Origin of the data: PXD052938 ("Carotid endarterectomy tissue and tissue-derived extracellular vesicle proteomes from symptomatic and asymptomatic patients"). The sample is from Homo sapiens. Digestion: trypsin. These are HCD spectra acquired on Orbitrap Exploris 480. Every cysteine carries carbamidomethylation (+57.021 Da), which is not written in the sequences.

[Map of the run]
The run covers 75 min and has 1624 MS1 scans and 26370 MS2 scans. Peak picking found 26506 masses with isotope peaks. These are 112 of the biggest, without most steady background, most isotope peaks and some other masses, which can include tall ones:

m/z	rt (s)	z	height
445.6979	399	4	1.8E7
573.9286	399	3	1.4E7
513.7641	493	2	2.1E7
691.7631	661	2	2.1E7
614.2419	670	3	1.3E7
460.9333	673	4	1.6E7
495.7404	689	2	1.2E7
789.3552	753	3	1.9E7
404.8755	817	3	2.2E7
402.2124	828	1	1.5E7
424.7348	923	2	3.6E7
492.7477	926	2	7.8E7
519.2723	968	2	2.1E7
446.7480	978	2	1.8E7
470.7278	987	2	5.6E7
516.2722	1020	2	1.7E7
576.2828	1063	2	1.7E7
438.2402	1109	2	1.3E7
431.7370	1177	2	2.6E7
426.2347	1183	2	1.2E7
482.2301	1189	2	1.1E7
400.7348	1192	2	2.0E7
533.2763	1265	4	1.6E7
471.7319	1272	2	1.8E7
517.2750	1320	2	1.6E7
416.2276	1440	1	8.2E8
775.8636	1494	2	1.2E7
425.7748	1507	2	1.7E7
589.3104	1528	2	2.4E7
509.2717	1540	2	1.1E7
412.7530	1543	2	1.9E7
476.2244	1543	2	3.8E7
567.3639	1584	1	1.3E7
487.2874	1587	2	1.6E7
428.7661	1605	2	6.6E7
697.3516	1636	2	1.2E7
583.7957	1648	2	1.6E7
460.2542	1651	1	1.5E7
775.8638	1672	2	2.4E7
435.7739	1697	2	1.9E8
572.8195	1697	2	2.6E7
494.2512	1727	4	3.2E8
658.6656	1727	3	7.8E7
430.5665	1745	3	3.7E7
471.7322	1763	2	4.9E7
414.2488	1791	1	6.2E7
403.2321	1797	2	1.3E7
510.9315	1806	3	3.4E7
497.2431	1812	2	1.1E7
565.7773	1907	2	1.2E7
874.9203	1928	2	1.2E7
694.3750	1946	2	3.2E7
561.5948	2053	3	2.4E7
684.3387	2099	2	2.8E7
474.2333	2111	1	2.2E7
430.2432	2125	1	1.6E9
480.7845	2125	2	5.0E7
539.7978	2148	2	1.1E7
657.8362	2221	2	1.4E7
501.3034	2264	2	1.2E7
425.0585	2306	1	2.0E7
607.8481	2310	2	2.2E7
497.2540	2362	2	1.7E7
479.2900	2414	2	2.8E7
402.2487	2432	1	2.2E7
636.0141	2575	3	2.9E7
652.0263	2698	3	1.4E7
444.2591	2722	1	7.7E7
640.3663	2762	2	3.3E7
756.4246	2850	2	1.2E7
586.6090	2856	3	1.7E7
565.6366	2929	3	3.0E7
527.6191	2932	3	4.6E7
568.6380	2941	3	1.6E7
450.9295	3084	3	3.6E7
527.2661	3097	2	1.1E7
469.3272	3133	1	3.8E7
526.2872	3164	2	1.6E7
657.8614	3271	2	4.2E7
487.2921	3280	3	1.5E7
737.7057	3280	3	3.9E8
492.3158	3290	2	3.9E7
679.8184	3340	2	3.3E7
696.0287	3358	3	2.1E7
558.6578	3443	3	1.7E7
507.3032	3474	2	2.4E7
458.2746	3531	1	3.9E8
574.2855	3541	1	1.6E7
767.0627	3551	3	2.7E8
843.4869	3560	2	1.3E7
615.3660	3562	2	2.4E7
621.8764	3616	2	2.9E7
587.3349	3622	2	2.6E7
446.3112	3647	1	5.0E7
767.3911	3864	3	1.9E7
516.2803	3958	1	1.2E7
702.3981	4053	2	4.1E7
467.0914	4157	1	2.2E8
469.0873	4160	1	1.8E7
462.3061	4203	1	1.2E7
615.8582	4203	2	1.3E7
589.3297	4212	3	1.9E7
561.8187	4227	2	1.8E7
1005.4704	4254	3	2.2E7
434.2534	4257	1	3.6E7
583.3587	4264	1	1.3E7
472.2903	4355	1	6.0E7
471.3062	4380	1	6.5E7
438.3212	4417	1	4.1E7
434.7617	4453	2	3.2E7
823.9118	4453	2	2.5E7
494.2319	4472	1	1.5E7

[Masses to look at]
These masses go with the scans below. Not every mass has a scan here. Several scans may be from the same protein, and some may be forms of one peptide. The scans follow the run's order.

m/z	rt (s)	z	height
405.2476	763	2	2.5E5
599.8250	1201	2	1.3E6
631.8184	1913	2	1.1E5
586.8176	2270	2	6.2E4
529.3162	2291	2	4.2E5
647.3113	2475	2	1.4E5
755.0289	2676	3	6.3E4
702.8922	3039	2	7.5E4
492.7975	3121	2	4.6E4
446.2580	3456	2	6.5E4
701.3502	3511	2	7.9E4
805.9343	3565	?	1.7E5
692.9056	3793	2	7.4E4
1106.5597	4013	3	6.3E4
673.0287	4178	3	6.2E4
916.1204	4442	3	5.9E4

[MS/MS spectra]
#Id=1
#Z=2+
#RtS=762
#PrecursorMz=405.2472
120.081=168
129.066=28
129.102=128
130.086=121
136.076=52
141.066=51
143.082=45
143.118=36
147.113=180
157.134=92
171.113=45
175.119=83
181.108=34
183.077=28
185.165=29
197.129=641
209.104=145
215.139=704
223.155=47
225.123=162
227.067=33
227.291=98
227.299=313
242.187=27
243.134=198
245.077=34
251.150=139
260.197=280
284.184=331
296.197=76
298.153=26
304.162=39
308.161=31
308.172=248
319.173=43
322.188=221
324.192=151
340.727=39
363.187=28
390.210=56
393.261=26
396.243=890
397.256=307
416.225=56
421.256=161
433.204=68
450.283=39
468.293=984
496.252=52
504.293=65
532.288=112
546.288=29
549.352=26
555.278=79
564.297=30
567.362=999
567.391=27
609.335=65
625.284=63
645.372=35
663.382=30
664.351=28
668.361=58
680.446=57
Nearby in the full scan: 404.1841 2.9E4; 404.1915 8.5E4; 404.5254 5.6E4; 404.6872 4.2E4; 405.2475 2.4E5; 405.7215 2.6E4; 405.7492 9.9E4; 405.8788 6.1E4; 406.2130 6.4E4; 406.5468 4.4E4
Ion assignments: 147.113: y1, 260.197: y2, 397.256: y3, 468.293: y4, 567.362: y5, 284.184: y5++, 680.446: y6, 340.727: y6++, 243.134: b2, 663.382: b6, 129.102: y1-H2O, 130.086: y1-NH3, 242.187: y2-H2O, 450.283: y4-H2O, 225.123: b2-H2O, 324.192: b3-H2O, 532.288: b5-H2O, 645.372: b6-H2O, 215.139: a2, 396.243: precursor-H2O++, 143.118: internal VA-CO, 171.113: internal VA, 181.108: internal AH-CO, 209.104: internal AH, 223.155: internal HL-CO, 251.150: internal HL, 308.172: internal VAH, 322.188: internal AHL, 421.256: internal LVAH
Sequence: ELVAHLK 99%
From: Endoglin (ENG, P17813)

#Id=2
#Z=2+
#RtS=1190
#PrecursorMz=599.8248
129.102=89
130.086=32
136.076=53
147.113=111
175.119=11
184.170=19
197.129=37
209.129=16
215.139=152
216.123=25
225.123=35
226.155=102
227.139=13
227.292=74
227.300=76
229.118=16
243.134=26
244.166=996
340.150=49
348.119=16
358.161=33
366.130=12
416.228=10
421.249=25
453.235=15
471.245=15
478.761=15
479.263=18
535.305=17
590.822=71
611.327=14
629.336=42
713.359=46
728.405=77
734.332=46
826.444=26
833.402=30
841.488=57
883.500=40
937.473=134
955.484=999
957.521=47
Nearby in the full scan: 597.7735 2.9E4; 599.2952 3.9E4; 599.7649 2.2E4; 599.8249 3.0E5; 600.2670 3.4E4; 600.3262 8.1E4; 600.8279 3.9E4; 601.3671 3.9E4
Ion assignments: 147.113: y1, 244.166: y2, 629.336: y5, 728.405: y6, 841.488: y7, 421.249: y7++, 478.761: y8++, 535.305: y9++, 243.134: b2, 358.161: b3, 471.245: b4, 955.484: b8, 129.102: y1-H2O, 130.086: y1-NH3, 226.155: y2-H2O, 227.139: y2-NH3, 611.327: y5-H2O, 225.123: b2-H2O, 340.150: b3-H2O, 453.235: b4-H2O, 937.473: b8-H2O, 215.139: a2, 590.822: precursor-H2O++, 229.118: internal ID, 479.263: y8++ iso1
Sequence: EIDLVNRDPK 99%
From: Caveolin-1 (CAV1, Q03135) (or a close relative)

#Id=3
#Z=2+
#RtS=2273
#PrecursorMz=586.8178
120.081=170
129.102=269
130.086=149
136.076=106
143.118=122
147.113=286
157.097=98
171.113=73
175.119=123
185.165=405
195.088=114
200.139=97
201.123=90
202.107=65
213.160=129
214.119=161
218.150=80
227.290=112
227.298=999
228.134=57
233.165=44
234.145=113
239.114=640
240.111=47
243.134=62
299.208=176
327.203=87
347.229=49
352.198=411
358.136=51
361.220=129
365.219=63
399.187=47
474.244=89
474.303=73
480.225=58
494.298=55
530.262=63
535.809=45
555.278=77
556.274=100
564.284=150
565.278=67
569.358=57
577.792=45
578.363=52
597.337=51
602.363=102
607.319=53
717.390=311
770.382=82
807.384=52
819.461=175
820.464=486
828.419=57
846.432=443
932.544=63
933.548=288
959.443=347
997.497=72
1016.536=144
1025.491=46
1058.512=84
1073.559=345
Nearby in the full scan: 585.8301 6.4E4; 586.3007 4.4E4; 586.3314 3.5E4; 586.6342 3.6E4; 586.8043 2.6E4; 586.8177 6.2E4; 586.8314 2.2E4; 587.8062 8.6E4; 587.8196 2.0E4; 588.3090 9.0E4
Ion assignments: 175.119: y1, 361.220: y3, 474.303: y4, 602.363: y5, 717.390: y6, 846.432: y7, 1016.536: y9, 1073.559: y10, 157.097: b2, 214.119: b3, 327.203: b4, 828.419: y7-H2O, 129.102: a2, 299.208: a4, 228.134: internal GGL
Sequence: VGGLEDQLSVR 99%
From: Cytokine receptor-like factor 1 (CRLF1, O75462)
Another precursor seems to contribute: THLPEVFLSK, 2+, precursor 585.83. Ions: 147.113: y1, 234.145: y2, 239.114: b2, 347.229: y3, 352.198: b3, 494.298: y4, 819.461: y7, 932.544: y8

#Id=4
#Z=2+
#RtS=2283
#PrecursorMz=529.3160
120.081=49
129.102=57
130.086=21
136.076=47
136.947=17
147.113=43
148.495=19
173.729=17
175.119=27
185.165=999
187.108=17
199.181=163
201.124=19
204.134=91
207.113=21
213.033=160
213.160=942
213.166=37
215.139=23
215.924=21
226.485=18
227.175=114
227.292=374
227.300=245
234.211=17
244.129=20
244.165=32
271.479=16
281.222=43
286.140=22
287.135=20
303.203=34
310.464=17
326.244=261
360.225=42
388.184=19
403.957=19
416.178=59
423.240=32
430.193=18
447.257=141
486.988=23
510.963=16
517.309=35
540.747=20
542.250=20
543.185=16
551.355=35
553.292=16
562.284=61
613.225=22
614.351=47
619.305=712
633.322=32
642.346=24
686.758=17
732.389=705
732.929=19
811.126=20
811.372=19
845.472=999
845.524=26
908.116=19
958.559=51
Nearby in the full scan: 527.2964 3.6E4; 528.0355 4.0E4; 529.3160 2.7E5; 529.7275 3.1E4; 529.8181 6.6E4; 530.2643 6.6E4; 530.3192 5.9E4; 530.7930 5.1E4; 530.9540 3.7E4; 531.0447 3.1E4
Ion assignments: 147.113: y1, 204.134: y2, 303.203: y3, 360.225: y4, 447.257: y5, 562.284: y6, 619.305: y7, 732.389: y8, 845.472: y9, 423.240: y9++, 958.559: y10, 213.160: b2, 326.244: b3, 129.102: y1-H2O, 130.086: y1-NH3, 187.108: y2-NH3, 185.165: a2, 199.181: internal II-CO, 227.175: internal II, 244.129: internal SGV, 286.140: internal LGD
Sequence: VIILGDSGVGK 99%
From: Ras-related protein Rab-7a (RAB7A, P51149)

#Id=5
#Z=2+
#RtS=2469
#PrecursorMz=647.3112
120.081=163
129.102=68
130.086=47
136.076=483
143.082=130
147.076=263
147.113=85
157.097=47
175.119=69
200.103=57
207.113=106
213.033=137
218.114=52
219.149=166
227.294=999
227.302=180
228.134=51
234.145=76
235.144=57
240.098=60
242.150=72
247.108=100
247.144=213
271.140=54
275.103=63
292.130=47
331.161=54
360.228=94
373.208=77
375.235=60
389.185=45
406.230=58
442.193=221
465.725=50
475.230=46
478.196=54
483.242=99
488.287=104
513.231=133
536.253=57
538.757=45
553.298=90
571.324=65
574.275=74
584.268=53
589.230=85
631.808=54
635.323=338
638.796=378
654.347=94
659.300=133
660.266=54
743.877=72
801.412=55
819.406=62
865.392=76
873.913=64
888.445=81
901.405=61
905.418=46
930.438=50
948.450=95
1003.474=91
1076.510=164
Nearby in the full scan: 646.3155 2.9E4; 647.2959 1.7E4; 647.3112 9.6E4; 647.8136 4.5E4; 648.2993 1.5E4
Ion assignments: 147.076: y2, 218.114: y3, 659.300: y7, 247.144: b2, 360.228: b3, 488.287: b4, 635.323: b5, 819.406: b7, 948.450: b8, 1076.510: b9, 200.103: y3-H2O, 571.324: b5-CH4SO, 930.438: b8-H2O, 219.149: a2, 638.796: precursor-NH3++, 271.140: internal QAA, 389.185: internal LQM[Oxidation], 442.193: internal PSEQ, 513.231: internal PSEQA, 536.253: internal FLQM[Oxidation], 584.268: internal PSEQAA, 120.081: Imm-F
Sequence: VFLQM[Oxidation]PSEQAAG 99%
From: Collagen alpha-1(VIII) chain (COL8A1, P27658)

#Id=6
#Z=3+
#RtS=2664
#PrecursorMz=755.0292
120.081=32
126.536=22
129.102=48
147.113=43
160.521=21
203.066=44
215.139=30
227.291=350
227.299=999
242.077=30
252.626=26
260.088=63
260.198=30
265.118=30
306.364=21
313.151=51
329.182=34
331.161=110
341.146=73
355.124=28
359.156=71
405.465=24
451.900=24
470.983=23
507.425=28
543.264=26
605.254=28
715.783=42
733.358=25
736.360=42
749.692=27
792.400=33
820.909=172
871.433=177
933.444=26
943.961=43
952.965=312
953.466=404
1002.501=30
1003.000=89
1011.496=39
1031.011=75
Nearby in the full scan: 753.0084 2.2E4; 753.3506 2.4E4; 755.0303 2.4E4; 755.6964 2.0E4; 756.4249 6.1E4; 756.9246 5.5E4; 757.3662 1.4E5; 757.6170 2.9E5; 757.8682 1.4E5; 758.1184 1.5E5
Ion assignments: 147.113: y1, 260.198: y2, 1011.496: y8, 792.400: y13++, 820.909: y14++, 871.433: y15++, 952.965: y16++, 1002.501: y17++, 1031.011: y18++, 203.066: b2, 260.088: b3, 359.156: b4, 129.102: y1-H2O, 943.961: y16-H2O++, 242.077: b3-H2O, 341.146: b4-H2O, 605.254: b6-H2O, 331.161: a4, 953.466: y16++ iso1
Sequence: SDGVYTGLSTRN[Deamidated]QETYETLK 80% / none of these 20%
From: High affinity immunoglobulin epsilon receptor subunit gamma (FCER1G, P30273), if the peptide is right

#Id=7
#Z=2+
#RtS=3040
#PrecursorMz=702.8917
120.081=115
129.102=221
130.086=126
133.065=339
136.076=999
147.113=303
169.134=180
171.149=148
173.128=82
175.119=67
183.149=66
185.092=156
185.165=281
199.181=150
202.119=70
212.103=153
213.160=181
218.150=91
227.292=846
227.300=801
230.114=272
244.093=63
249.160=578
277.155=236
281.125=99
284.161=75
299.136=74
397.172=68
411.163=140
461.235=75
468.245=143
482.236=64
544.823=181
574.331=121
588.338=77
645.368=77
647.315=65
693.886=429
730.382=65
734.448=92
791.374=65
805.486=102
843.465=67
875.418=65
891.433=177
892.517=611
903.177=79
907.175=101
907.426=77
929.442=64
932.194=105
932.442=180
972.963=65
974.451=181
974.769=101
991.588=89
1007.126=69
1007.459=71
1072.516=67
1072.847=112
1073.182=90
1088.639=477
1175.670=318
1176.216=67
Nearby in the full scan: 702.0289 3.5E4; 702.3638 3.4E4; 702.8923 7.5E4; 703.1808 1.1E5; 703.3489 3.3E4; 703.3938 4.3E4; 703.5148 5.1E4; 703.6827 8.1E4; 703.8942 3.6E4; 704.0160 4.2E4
Ion assignments: 147.113: y1, 734.448: y6, 805.486: y7, 892.517: y8, 991.588: y9, 1088.639: y10, 544.823: y10++, 1175.670: y11, 588.338: y11++, 230.114: b2, 129.102: y1-H2O, 130.086: y1-NH3, 212.103: b2-H2O, 299.136: b3-H2O, 397.172: b4-NH3, 929.442: b9-H2O, 202.119: a2, 693.886: precursor-H2O++, 284.161: internal SPV
Sequence: QTSPVSAM[Dioxidation]LVLVK 90%
From: EGF-containing fibulin-like extracellular matrix protein 1 (EFEMP1, Q12805)

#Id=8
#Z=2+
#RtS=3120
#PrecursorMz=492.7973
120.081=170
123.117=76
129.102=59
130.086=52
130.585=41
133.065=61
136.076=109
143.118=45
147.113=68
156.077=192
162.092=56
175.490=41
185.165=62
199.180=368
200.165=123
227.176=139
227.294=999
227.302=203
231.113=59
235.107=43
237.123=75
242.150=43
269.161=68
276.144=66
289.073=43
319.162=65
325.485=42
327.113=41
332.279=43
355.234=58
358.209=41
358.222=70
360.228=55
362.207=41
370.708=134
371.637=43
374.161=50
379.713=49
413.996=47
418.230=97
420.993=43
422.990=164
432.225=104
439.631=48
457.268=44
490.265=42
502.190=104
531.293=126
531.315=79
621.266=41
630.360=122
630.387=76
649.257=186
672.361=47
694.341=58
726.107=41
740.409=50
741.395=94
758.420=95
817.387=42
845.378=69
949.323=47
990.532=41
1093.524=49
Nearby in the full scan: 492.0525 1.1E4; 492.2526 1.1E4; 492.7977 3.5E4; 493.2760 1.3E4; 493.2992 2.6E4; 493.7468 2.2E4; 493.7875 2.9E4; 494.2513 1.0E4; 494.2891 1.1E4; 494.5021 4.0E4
Ion assignments: 156.077: y1, 269.161: y2, 432.225: y3, 531.293: y4, 630.360: y5, 758.420: y6, 379.713: y6++, 227.176: b2, 355.234: b3, 741.395: y6-NH3, 199.180: a2, 362.207: internal VVY, 490.265: internal QVVY, 136.076: Imm-Y
Sequence: LLQVVYLH 99%
From: Biglycan (BGN, P21810)

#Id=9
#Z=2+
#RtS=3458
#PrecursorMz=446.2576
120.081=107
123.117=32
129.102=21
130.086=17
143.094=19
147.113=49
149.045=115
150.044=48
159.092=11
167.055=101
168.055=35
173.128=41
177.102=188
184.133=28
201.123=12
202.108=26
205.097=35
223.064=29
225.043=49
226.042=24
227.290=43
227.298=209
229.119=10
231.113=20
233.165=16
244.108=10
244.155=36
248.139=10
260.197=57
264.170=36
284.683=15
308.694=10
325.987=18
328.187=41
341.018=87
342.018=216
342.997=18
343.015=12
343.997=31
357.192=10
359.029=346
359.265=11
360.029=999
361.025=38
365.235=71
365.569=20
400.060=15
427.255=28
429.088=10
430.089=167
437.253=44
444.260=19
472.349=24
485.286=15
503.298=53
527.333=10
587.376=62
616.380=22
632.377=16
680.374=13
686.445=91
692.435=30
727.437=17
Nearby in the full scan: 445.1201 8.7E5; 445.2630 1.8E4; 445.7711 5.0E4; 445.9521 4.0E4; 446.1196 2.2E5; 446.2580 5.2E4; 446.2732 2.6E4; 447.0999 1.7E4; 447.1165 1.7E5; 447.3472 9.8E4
Ion assignments: 147.113: y1, 260.197: y2, 503.298: y4, 616.380: y5, 308.694: y5++, 129.102: y1-H2O, 130.086: y1-NH3, 485.286: y4-H2O, 248.139: a2, 437.253: precursor-H2O++, 120.081: Imm-F, 159.092: Imm-W
Sequence: QFLGWLK 90%
From: Cytokine receptor-like factor 1 (CRLF1, O75462)

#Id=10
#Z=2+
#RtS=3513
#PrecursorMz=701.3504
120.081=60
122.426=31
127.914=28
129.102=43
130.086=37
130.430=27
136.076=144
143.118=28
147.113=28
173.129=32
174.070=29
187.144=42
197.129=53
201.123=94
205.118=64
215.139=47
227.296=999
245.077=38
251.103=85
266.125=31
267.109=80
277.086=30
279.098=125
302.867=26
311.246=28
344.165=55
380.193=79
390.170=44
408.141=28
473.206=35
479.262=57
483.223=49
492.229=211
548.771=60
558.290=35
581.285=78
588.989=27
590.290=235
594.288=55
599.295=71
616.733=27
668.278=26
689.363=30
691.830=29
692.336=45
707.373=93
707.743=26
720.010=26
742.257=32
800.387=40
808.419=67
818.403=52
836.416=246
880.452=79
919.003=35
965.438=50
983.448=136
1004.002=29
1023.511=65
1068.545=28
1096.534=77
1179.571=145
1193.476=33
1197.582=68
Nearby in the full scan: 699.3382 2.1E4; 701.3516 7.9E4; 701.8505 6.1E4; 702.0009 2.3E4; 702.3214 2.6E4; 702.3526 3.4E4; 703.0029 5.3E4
Ion assignments: 205.118: y2, 808.419: y7, 267.109: b2, 380.193: b3, 479.262: b4, 594.288: b5, 707.373: b6, 836.416: b7, 983.448: b8, 492.229: b8++, 1096.534: b9, 548.771: b9++, 1197.582: b10, 599.295: b10++, 689.363: b6-H2O, 818.403: b7-H2O, 965.438: b8-H2O, 483.223: b8-H2O++, 1179.571: b10-H2O, 590.290: b10-H2O++, 1068.545: a9, 173.129: internal TV-CO, 187.144: internal LT-CO, 197.129: internal LT-H2O, 201.123: internal TV, 215.139: internal LT, 277.086: internal EM[Oxidation], 390.170: internal LEM[Oxidation]
Sequence: EHIVDLEM[Oxidation]LTVS 99%
From: EGF-containing fibulin-like extracellular matrix protein 1 (EFEMP1, Q12805)

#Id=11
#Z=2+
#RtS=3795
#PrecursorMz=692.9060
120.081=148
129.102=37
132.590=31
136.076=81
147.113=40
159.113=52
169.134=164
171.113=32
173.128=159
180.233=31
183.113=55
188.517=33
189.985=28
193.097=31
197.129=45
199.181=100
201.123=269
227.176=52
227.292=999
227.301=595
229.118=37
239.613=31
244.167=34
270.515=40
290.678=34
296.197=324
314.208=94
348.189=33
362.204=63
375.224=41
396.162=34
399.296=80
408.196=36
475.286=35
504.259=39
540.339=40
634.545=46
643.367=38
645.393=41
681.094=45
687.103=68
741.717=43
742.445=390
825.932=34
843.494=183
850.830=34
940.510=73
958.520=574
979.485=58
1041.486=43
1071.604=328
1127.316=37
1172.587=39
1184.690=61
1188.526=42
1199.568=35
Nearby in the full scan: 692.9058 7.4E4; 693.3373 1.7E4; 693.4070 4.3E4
Ion assignments: 147.113: y1, 362.204: y4, 475.286: y5, 645.393: y7, 742.445: y8, 843.494: y9, 958.520: y10, 1071.604: y11, 1184.690: y12, 201.123: b2, 314.208: b3, 643.367: b6, 129.102: y1-H2O, 940.510: y10-H2O, 183.113: b2-H2O, 296.197: b3-H2O, 173.128: a2, 171.113: internal GI, 199.181: internal II-CO, 227.176: internal II, 229.118: internal ID
Sequence: ISIIDTPGILSGAK 99%
From: EH domain-containing protein 2 (EHD2, Q9NZN4)

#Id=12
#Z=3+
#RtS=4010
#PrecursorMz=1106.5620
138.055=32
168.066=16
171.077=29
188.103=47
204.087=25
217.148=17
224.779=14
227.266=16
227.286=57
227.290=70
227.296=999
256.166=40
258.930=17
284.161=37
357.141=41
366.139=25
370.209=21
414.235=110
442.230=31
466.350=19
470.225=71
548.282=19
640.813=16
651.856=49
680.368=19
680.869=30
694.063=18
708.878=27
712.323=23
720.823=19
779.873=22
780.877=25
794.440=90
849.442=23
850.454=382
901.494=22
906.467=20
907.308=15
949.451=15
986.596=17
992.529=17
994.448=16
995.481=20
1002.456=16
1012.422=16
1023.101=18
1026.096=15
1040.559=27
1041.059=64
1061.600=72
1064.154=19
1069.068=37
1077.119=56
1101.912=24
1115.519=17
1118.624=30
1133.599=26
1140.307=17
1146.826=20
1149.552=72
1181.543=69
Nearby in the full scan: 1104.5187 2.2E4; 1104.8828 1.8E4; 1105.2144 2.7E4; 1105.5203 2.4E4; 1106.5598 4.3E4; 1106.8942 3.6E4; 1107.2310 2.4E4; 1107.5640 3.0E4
Ion assignments: 414.235: y4, 794.440: y8, 1061.600: y11, 1118.624: y12, 651.856: y14++, 680.368: y15++, 708.878: y16++, 850.454: y19++, 1040.559: y23++, 1069.068: y24++, 357.141: b4, 470.225: b5, 1181.543: b12, 284.161: y3-NH3, 442.230: a5, 680.869: y15++ iso1, 1041.059: y23++ iso1
Sequence: GEP[Oxidation]GIP[Oxidation]GDQGLQGP[Oxidation]PGIP[Oxidation]GIGGPSGPIGPP[Oxidation]GIP[Oxidation]GPK 20% / GEP[Oxidation]GIP[Oxidation]GDQGLQGPP[Oxidation]GIP[Oxidation]GIGGPSGPIGP[Oxidation]PGIP[Oxidation]GPK 20% / none of these 60%
Same sequence; the site is what is uncertain.
From: Collagen alpha-1(VIII) chain (COL8A1, P27658), if the peptide is right

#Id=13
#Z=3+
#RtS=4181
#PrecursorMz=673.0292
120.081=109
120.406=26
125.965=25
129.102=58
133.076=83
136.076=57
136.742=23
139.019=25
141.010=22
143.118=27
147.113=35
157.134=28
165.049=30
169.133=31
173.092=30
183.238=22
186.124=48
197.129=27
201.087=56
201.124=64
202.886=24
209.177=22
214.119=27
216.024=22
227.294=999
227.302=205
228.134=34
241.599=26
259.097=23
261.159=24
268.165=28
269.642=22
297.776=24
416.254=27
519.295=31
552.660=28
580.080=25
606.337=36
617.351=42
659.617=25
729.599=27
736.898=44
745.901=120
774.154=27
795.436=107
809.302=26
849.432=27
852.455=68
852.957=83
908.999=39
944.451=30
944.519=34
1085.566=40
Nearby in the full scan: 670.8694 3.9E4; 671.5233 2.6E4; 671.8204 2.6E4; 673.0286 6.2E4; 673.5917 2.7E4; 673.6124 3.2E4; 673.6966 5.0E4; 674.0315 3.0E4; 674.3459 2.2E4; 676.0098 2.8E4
Ion assignments: 147.113: y1, 617.351: y11++, 745.901: y13++, 795.436: y14++, 852.455: y15++, 908.999: y16++, 606.337: y16+++, 944.519: y17++, 201.087: b2, 129.102: y1-H2O, 736.898: y13-H2O++, 173.092: a2, 120.081: Imm-F, 852.957: y15++ iso1
Sequence: EAINVEQAFQTIARN[Deamidated]ALK 60% / EAINVEQAFQ[Deamidated]TIARNALK 20% / none of these 20%
Same sequence; the site is what is uncertain.
From: Ras-related protein Rab-7a (RAB7A, P51149)

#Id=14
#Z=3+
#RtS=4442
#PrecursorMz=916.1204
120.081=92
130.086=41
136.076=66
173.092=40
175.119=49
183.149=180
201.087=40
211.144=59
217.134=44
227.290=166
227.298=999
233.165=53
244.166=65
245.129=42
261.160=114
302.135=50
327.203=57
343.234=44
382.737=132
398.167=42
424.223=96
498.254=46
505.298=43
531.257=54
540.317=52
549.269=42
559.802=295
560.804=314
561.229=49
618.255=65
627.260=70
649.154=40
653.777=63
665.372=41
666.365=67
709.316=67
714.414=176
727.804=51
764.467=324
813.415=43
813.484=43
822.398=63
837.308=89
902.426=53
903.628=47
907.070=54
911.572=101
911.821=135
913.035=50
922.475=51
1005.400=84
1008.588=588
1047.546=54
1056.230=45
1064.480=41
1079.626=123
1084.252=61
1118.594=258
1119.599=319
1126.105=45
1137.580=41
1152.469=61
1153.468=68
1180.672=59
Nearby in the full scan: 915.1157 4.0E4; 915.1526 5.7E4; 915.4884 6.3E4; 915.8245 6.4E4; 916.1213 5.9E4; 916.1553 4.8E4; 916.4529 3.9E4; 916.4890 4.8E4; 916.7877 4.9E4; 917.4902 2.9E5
Ion assignments: 343.234: y3, 764.467: y8, 382.737: y8++, 1008.588: y10, 1079.626: y11, 540.317: y11++, 1180.672: y12, 398.167: b5, 561.229: b6, 837.308: b8, 1005.400: b10, 1152.469: b11, 130.086: y1-NH3, 302.135: internal TAE, 120.081: Imm-F, 136.076: Imm-Y, 1153.468: b11 iso1
Sequence: N[Deamidated]GGPAYEM[Oxidation]PAFTAELTAPFPPVGAPVK 85% / none of these 15%
From: Collagen alpha-1(VIII) chain (COL8A1, P27658)

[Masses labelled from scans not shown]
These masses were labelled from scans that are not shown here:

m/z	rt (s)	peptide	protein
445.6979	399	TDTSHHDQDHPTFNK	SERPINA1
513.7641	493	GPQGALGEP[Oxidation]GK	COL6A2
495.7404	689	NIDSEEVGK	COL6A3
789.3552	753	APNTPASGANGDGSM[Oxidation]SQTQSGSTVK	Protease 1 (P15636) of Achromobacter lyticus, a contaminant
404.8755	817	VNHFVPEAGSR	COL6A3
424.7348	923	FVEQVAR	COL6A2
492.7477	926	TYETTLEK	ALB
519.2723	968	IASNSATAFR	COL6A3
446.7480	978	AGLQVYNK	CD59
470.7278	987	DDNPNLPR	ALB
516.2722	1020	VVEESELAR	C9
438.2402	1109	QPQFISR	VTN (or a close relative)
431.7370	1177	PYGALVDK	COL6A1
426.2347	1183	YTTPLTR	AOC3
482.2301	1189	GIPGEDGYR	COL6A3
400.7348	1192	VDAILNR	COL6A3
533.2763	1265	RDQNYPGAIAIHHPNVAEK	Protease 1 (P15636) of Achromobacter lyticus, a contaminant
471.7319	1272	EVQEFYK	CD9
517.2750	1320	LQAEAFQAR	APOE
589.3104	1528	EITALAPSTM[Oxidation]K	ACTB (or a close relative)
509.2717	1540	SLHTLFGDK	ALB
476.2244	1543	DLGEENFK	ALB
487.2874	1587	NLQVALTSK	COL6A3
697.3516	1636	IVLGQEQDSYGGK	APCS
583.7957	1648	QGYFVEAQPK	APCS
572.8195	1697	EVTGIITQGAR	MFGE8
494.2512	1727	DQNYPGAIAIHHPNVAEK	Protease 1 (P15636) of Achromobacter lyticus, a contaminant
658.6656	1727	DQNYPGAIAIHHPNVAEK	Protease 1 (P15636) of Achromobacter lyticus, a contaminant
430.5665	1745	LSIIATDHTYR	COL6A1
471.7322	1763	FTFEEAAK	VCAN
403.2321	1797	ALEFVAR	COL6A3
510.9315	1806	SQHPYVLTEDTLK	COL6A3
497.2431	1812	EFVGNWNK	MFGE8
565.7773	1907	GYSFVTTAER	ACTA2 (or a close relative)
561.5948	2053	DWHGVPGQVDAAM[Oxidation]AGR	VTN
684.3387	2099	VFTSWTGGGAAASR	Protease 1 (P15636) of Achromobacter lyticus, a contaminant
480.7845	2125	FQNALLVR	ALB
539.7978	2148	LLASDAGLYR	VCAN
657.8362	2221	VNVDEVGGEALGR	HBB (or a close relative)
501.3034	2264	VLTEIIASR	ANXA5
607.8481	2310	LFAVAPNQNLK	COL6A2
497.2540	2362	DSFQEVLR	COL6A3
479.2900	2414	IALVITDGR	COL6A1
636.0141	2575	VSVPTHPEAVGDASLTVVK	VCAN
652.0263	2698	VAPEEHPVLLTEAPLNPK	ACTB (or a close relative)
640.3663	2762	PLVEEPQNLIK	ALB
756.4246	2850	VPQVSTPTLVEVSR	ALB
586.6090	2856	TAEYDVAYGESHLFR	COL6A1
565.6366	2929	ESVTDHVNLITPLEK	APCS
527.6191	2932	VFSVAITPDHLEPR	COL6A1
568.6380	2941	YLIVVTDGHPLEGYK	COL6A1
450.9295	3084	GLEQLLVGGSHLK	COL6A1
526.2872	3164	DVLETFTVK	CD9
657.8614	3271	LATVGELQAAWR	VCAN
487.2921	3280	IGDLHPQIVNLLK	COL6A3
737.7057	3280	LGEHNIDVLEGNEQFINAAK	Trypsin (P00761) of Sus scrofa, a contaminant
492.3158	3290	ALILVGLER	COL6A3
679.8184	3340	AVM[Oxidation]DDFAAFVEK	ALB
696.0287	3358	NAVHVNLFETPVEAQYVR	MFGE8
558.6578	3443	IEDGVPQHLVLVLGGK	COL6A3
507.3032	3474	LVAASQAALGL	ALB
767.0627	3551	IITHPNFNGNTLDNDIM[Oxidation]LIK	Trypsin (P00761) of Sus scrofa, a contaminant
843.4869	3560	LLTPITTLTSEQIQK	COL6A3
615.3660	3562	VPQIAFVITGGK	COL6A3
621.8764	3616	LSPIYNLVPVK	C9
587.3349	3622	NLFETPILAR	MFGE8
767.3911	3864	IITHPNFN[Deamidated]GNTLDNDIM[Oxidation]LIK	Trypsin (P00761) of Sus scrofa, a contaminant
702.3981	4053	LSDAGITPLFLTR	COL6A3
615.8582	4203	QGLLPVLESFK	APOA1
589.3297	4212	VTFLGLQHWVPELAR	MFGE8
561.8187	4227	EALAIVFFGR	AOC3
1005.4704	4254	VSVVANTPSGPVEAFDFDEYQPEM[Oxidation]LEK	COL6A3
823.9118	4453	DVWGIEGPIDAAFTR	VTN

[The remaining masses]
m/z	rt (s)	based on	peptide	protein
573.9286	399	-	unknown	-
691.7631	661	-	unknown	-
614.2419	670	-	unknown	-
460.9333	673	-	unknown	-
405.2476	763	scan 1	ELVAHLK	ENG
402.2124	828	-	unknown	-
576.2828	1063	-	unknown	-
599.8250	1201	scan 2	EIDLVNRDPK	CAV1 (or a close relative)
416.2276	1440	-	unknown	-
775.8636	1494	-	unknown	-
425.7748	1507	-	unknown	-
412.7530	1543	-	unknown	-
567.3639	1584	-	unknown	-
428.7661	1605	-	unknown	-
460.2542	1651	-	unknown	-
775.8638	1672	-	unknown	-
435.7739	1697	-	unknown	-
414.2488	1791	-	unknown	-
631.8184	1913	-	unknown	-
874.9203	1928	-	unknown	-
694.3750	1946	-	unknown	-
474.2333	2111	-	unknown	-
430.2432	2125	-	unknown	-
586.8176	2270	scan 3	VGGLEDQLSVR	CRLF1
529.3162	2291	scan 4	VIILGDSGVGK	RAB7A
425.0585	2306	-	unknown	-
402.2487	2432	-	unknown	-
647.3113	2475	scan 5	VFLQM[Oxidation]PSEQAAG	COL8A1
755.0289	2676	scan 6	SDGVYTGLSTRN[Deamidated]QETYETLK (uncertain)	FCER1G, if the peptide is right
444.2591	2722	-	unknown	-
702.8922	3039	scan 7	QTSPVSAM[Dioxidation]LVLVK	EFEMP1
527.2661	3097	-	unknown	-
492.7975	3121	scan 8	LLQVVYLH	BGN
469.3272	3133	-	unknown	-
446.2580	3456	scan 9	QFLGWLK	CRLF1
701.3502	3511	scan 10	EHIVDLEM[Oxidation]LTVS	EFEMP1
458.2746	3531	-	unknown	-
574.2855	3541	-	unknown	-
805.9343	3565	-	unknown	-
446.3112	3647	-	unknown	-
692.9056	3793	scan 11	ISIIDTPGILSGAK	EHD2
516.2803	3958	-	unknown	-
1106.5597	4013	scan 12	GEP[Oxidation]GIP[Oxidation]GDQGLQGP[Oxidation]PGIP[Oxidation]GIGGPSGPIGPP[Oxidation]GIP[Oxidation]GPK (only a guess)	COL8A1, if the peptide is right
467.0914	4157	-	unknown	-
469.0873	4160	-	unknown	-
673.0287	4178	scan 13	EAINVEQAFQTIARN[Deamidated]ALK (site uncertain)	RAB7A
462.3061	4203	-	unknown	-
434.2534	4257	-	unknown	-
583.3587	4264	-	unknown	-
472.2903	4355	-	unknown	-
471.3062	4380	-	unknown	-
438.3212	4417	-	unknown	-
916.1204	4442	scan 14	N[Deamidated]GGPAYEM[Oxidation]PAFTAELTAPFPPVGAPVK	COL8A1
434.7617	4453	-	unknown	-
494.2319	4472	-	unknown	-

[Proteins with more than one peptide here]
- Scans 3 and 9: 2 peptides of Cytokine receptor-like factor 1 (CRLF1, O75462). These scans cover residues 246-256 and 369-375 of its 422 residues.
- Scans 4 and 13: 2 peptides of Ras-related protein Rab-7a (RAB7A, P51149). These scans cover residues 11-21 and 158-175 of its 207 residues.
- Scans 5 and 14: 2 peptides of Collagen alpha-1(VIII) chain (COL8A1, P27658). These scans cover residues 608-634 and 714-725 of its 744 residues. Scan 12 may belong here too.
- Scans 7 and 10: 2 peptides of EGF-containing fibulin-like extracellular matrix protein 1 (EFEMP1, Q12805). These scans cover residues 441-453 and 460-471 of its 493 residues.